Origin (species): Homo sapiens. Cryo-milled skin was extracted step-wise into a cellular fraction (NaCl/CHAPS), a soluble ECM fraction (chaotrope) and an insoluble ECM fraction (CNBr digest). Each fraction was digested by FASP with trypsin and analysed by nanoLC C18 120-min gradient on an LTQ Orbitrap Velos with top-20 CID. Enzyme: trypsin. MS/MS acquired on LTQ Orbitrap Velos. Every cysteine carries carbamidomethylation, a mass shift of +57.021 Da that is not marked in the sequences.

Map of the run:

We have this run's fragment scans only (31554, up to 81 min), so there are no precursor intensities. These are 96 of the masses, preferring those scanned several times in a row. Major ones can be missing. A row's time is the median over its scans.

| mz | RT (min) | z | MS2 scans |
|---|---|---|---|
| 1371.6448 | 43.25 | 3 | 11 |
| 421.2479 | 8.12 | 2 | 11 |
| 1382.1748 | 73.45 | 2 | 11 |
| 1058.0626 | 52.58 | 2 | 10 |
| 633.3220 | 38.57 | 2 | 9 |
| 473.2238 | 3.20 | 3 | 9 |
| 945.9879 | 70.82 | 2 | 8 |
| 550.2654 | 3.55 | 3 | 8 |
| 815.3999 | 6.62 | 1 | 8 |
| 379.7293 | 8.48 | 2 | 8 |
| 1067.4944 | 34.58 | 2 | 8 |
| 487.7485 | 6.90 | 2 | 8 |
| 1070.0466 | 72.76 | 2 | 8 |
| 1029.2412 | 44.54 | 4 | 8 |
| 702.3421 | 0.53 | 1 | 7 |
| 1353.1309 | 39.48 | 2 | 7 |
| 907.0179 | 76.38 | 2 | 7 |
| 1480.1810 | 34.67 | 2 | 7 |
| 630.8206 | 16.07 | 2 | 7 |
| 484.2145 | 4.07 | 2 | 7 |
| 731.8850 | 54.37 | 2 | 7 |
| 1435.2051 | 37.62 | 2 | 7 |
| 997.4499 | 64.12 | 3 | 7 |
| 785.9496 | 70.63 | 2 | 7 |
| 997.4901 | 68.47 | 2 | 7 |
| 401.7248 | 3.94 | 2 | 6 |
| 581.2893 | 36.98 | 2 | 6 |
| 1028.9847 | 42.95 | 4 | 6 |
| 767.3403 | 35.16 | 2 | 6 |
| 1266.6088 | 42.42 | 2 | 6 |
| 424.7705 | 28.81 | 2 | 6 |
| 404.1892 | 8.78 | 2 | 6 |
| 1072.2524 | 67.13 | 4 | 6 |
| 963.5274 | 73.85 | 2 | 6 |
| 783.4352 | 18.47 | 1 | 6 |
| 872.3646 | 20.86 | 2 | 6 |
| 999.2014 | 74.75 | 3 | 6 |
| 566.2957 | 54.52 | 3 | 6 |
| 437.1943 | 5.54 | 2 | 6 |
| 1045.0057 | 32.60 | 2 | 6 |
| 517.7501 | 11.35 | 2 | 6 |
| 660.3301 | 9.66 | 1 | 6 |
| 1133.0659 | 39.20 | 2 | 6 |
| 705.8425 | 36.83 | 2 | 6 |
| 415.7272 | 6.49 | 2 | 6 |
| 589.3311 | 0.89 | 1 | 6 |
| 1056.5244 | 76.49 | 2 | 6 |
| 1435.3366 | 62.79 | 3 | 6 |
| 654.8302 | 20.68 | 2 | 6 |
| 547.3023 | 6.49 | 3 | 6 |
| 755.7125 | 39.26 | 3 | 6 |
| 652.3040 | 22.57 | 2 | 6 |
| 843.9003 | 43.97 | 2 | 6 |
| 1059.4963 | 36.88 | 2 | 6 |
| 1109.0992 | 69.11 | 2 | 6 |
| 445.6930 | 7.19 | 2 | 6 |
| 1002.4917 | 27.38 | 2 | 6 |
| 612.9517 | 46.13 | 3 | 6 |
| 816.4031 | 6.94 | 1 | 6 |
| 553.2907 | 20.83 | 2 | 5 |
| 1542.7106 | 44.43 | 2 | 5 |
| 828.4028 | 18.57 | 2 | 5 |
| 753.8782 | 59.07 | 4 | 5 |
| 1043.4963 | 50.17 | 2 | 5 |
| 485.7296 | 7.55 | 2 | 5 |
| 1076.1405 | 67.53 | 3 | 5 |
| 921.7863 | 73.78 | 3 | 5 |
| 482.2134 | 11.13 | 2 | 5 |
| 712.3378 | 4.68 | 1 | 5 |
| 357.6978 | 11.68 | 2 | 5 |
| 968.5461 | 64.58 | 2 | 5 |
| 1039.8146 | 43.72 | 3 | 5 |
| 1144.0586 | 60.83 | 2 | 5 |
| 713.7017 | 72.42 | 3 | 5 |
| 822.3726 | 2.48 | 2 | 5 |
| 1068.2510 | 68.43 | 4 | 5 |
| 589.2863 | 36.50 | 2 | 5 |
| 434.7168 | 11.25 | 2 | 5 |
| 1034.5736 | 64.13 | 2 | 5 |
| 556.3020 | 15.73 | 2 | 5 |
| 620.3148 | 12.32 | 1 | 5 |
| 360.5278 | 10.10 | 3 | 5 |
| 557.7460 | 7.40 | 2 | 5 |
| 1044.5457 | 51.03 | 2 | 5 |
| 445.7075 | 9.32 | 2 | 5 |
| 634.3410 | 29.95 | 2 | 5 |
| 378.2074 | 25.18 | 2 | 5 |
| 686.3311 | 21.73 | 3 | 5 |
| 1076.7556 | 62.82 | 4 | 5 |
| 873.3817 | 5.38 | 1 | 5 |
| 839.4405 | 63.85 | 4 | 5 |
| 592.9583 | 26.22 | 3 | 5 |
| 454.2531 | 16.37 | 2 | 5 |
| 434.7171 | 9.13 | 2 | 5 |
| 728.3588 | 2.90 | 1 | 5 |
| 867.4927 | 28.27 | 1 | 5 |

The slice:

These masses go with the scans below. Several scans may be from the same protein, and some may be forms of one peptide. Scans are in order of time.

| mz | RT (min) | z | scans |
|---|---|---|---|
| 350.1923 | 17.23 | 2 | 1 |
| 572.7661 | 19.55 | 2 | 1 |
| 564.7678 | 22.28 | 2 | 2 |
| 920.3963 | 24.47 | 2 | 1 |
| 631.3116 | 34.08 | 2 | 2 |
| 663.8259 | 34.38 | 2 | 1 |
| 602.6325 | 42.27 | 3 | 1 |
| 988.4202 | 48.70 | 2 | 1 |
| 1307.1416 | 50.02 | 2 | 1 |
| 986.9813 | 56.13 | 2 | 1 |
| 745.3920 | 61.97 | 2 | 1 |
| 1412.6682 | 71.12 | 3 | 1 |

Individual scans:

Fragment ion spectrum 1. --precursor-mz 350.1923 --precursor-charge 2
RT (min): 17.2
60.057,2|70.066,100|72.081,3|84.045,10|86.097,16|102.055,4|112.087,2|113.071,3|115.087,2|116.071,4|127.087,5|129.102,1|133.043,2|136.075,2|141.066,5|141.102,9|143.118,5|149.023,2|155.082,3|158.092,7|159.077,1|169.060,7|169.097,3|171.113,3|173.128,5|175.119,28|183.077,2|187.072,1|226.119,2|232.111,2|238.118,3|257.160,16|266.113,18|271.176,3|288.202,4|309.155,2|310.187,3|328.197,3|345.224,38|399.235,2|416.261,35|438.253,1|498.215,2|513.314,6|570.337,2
Best match: EGPAGLR
Estimated confidence: 99%
Matched peaks: immonium P 70.066; immonium E-H2O 84.045; immonium L/I 86.097; a1 102.055; immonium R-NH3 112.087; internal GP-CO 127.087; internal PA-CO 141.102; internal GL-CO 143.118; internal GP 155.082; y1-NH3 158.092; a2 159.077; b2-H2O 169.060; internal PA 169.097; internal GL 171.113; y1 175.119; b2 187.072; internal GPA 226.119; y5^2 257.160; b3-H2O 266.113; y2-NH3 271.176; y2 288.202; y3-NH3 328.197; y3 345.224; y4-NH3 399.235; y4 416.261; y5 513.314; y6 570.337

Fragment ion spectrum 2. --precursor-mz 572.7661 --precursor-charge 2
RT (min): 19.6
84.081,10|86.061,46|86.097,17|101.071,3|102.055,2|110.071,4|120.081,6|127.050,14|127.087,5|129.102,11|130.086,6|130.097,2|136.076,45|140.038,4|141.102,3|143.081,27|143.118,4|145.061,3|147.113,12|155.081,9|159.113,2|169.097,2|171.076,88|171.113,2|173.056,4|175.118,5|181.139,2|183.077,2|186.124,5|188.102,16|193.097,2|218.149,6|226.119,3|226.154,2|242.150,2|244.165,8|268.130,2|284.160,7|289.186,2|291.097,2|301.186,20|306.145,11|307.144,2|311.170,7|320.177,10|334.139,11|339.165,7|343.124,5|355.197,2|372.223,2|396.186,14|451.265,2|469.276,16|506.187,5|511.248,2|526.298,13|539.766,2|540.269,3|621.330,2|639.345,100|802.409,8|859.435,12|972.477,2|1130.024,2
Best match: GDP[Oxidation]GYP[Oxidation]GPAGPK
Estimated confidence: 90%
Matched peaks: immonium K-NH3 84.081; internal GP-CO 127.087; y1-H2O 129.102; y1-NH3 130.086; immonium Y 136.076; internal PA-CO 141.102; internal P[Oxidation]G-CO 143.081; a2 145.061; y1 147.113; internal GP 155.081; internal PA 169.097; internal P[Oxidation]G 171.076; b2 173.056; internal GPA 226.119; y2-H2O 226.154; y2 244.165; internal P[Oxidation]GP 268.130; y3-NH3 284.160; y3 301.186; y7^2 320.177; internal P[Oxidation]GY 334.139; internal P[Oxidation]GPA 339.165; b4 343.124; y4-NH3 355.197; y4 372.223; internal P[Oxidation]GPAG 396.186; y5 469.276; b5 506.187; y6 526.298; y7 639.345; y8 802.409; y9 859.435; y10 972.477

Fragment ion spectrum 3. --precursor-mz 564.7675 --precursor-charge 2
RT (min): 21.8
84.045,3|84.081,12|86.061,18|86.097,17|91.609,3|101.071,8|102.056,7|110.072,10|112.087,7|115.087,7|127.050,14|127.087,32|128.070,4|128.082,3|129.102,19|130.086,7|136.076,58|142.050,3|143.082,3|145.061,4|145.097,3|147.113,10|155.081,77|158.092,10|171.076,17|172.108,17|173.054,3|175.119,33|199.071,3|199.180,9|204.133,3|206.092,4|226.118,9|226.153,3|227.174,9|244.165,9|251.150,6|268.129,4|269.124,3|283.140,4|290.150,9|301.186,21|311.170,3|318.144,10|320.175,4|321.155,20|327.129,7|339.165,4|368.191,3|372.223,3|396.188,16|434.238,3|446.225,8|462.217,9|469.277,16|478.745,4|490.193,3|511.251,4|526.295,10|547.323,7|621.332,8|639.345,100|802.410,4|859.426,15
Relative to scan 2, this peptide measures about 16.00 Da lighter. Shared peaks include that scan's y3, y4, y5, y6, y7, y7^2, y8 and y9. Shifted by that mass: scan 2's b4 to 327.129, b5 to 490.193.
Best match: GDPGYP[Oxidation]GPAGPK
Estimated confidence: 90%
Matched peaks: immonium K-NH3 84.081; y1-H2O 129.102; y1-NH3 130.086; immonium Y 136.076; a2 145.061; y1 147.113; b2 173.054; internal GPA 226.118; y2-H2O 226.153; y2 244.165; internal P[Oxidation]GP 268.129; internal GPAG 283.140; y3 301.186; internal PGY 318.144; y7^2 320.175; b4 327.129; internal P[Oxidation]GPA 339.165; y4 372.223; internal P[Oxidation]GPAG 396.188; y5 469.277; y10^2 478.745; b5 490.193; y6 526.295; y7 639.345; y8 802.410; y9 859.426

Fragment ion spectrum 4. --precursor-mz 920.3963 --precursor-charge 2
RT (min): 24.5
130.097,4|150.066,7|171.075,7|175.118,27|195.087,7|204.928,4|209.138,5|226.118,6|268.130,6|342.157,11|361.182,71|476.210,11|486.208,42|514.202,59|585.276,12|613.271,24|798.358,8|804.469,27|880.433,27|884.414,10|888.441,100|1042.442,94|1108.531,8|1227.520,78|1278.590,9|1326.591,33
Best match: GDFGHVGQP[Oxidation]GPP[Oxidation]GEDGER
Estimated confidence: 35%
Matched peaks: internal P[Oxidation]G 171.075; y1 175.118; internal GH 195.087; internal P[Oxidation]GP 268.130; internal FGH 342.157; y3 361.182; y4 476.210; a5 486.208; b5 514.202; a6 585.276; b6 613.271; b8 798.358; y10 1042.442; y12 1227.520; y13 1326.591

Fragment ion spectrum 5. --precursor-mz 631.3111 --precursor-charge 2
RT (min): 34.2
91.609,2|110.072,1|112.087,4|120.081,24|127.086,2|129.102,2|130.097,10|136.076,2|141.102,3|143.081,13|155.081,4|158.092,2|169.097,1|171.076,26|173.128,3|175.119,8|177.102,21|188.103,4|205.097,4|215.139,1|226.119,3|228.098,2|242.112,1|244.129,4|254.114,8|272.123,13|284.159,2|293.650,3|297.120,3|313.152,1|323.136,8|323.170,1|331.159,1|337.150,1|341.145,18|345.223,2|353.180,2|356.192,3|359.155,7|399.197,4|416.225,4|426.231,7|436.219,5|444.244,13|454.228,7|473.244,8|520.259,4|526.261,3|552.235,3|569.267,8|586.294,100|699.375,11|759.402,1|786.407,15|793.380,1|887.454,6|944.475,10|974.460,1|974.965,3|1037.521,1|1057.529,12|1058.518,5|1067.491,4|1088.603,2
Best match: GFP[Oxidation]GTSLP[Oxidation]GPSGR
Estimated confidence: 90%
Matched peaks: immonium R-NH3 112.087; immonium F 120.081; internal GP-CO 127.086; internal P[Oxidation]G-CO 143.081; internal GP 155.081; y1-NH3 158.092; internal P[Oxidation]G 171.076; y1 175.119; a2 177.102; b2 205.097; internal GPS 242.112; internal P[Oxidation]GT-H2O 254.114; internal P[Oxidation]GT 272.123; internal LP[Oxidation]G 284.159; y6^2 293.650; internal P[Oxidation]GTS 359.155; y4-NH3 399.197; y4 416.225; y5 473.244; y11-H2O^2 520.259; y6-NH3 569.267; y6 586.294; y7 699.375; y8 786.407; y9 887.454; y10 944.475; y11 1057.529

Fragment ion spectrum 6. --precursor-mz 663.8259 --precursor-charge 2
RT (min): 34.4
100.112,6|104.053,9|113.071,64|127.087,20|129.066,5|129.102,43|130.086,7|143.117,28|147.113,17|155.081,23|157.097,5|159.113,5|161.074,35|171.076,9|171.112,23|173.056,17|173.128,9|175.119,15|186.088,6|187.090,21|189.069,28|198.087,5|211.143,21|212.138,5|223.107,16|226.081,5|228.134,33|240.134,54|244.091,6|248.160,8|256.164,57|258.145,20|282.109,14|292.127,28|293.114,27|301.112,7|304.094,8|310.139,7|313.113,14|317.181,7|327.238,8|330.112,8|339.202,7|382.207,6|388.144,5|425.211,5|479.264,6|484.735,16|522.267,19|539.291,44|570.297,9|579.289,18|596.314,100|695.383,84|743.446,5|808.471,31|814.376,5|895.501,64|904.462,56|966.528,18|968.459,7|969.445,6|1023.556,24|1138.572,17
Best match: GMDGASIVGPP[Oxidation]GPR
Estimated confidence: 70%
Matched peaks: immonium M 104.053; a2 161.074; y1 175.119; b2 189.069; internal DGA 244.091; b3 304.094; y4-NH3 425.211; y5-NH3 522.267; y5 539.291; y6-NH3 579.289; y6 596.314; y7 695.383; y8 808.471; y9 895.501; y10 966.528; y11 1023.556; y12 1138.572

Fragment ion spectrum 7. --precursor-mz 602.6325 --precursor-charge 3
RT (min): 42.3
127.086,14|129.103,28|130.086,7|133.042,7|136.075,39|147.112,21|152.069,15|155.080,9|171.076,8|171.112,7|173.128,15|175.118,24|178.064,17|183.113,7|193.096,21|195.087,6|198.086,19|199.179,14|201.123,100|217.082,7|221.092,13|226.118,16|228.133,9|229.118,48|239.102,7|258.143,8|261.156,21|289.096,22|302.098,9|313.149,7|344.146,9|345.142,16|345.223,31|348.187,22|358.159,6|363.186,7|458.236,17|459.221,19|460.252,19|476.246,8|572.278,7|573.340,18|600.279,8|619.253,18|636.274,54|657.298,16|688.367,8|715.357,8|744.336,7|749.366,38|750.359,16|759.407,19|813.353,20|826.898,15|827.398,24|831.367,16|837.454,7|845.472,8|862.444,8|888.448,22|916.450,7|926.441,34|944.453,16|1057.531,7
Best match: GYELHGSSLLICQSNK
Estimated confidence: 99%
Matched peaks: y1-H2O 129.103; y1-NH3 130.086; immonium C(cam) 133.042; immonium Y 136.075; y1 147.112; a2 193.096; b2 221.092; y2 261.156; y3 348.187; y4-H2O 458.236; y4-NH3 459.221; y4 476.246; b5 600.279; y5-NH3 619.253; y5 636.274; b6 657.298; b7 744.336; y6 749.366; b8-H2O 813.353; b8 831.367; y7 862.444; a9 916.450; b9-H2O 926.441; b9 944.453; b10 1057.531

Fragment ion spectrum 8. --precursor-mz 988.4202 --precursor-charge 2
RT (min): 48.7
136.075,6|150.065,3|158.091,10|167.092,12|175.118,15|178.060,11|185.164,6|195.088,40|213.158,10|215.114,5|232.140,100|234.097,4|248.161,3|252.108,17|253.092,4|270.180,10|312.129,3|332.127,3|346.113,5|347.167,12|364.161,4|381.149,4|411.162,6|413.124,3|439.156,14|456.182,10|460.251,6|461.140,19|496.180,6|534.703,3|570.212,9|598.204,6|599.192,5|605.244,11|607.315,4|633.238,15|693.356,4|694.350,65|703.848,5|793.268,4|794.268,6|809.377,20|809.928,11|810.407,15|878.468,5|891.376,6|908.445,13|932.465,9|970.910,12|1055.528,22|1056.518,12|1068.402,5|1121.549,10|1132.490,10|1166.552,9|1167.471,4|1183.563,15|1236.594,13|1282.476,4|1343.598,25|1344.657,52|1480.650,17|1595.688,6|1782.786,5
Best match: GHGEDHCQFVDSFLDGR
Estimated confidence: 99%
Matched peaks: y1-NH3 158.091; a2 167.092; y1 175.118; b2 195.088; y2-NH3 215.114; y2 232.140; b3-H2O 234.097; b3 252.108; internal DH 253.092; y3 347.167; b4 381.149; internal DHC 413.124; internal HGED 439.156; y4 460.251; b5 496.180; b9^2 534.703; a6 605.244; y5 607.315; b6 633.238; y6 694.350; b7 793.268; y7 809.377; y15^2 891.376; y8 908.445; y9 1055.528; b9 1068.402; y10-NH3 1166.552; b10 1167.471; y10 1183.563; b11 1282.476; y11 1343.598; y12 1480.650; y13 1595.688

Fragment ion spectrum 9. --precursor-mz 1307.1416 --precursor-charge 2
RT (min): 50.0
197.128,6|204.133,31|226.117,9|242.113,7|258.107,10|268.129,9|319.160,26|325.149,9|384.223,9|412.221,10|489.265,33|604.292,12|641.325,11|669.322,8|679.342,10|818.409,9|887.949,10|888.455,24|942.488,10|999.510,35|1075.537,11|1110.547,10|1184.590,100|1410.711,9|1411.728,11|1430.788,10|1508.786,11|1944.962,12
Best match: GPSGLP[Oxidation]GSP[Oxidation]GPP[Oxidation]GPP[Oxidation]GIQGPAGLDGLDGK
Estimated confidence: 35%
Matched peaks: y2 204.133; internal GPA 226.117; b3 242.113; internal P[Oxidation]GS 258.107; internal P[Oxidation]GP 268.129; y3 319.160; internal GPP[Oxidation]G 325.149; a5 384.223; b5 412.221; y5 489.265; y6 604.292; a8 641.325; b8 669.322; y19^2 887.949; y10 942.488; y11 999.510; y12-NH3 1110.547; y15 1410.711; y21 1944.962

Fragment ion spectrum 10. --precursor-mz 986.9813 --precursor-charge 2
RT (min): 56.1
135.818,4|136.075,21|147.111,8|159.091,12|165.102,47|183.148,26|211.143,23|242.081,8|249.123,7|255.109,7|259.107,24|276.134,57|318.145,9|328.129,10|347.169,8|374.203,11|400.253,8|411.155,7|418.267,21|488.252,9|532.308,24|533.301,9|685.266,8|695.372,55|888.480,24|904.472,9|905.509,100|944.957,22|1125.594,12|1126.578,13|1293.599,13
Best match: FQAGNGSWGYPIYNGTLK
Estimated confidence: 90%
Matched peaks: immonium Y 136.075; y1 147.111; immonium W 159.091; internal PI-CO 183.148; internal PI 211.143; b2-NH3 259.107; b2 276.134; internal GYP 318.145; b3 347.169; y4-H2O 400.253; y4 418.267; internal PIYN 488.252; y5 532.308; y6 695.372; y8-NH3 888.480; y8 905.509; y10 1125.594

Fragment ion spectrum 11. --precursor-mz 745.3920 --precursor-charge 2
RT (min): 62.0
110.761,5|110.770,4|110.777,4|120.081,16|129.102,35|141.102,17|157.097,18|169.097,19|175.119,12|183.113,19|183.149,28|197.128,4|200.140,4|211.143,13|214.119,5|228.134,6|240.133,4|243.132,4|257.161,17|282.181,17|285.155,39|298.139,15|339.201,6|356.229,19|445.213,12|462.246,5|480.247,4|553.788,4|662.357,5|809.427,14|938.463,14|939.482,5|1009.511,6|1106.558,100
Best match: GVAGVPAEFSIWTR
Estimated confidence: 99%
Matched peaks: immonium F 120.081; a2 129.102; internal PA-CO 141.102; b2 157.097; internal PA 169.097; y1 175.119; internal VP 197.128; a3 200.140; b3 228.134; a4 257.161; b4 285.155; internal PAE 298.139; y3-NH3 445.213; y3 462.246; y9^2 553.788; y5 662.357; y6 809.427; y7 938.463; y8 1009.511; y9 1106.558

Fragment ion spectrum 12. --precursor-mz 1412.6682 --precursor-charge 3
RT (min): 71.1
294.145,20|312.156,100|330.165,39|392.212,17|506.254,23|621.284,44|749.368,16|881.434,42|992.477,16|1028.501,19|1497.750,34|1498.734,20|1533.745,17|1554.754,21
Best match: EVTICQNNEDFAVLKPVDPDGPENGPPFQFFLDNSASK
Estimated confidence: 60%
Matched peaks: b3-H2O 312.156; b3 330.165; y4 392.212; y5 506.254; y6 621.284; y13^2 749.368; y8 881.434; y9 1028.501; y14 1554.754

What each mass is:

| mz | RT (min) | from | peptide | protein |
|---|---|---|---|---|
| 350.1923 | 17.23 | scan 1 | EGPAGLR | COL5A3 |
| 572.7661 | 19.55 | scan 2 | GDP[Oxidation]GYP[Oxidation]GPAGPK | COL6A3 |
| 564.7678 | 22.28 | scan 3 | GDPGYP[Oxidation]GPAGPK | COL6A3 |
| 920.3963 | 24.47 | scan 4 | GDFGHVGQP[Oxidation]GPP[Oxidation]GEDGER (only a guess) | COL5A3, if the peptide is right |
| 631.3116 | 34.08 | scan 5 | GFP[Oxidation]GTSLP[Oxidation]GPSGR | COL4A1 |
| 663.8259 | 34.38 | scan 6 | GMDGASIVGPP[Oxidation]GPR (uncertain) | COL15A1, if the peptide is right |
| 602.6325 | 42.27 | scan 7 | GYELHGSSLLICQSNK | SRPX |
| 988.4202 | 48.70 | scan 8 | GHGEDHCQFVDSFLDGR | ABI3BP |
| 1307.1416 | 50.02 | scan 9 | GPSGLP[Oxidation]GSP[Oxidation]GPP[Oxidation]GPP[Oxidation]GIQGPAGLDGLDGK (only a guess) | COL16A1, if the peptide is right |
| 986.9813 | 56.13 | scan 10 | FQAGNGSWGYPIYNGTLK | PKP1 |
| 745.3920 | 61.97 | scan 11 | GVAGVPAEFSIWTR | FLNC |
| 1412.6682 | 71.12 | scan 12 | EVTICQNNEDFAVLKPVDPDGPENGPPFQFFLDNSASK (uncertain) | DSC1, if the peptide is right |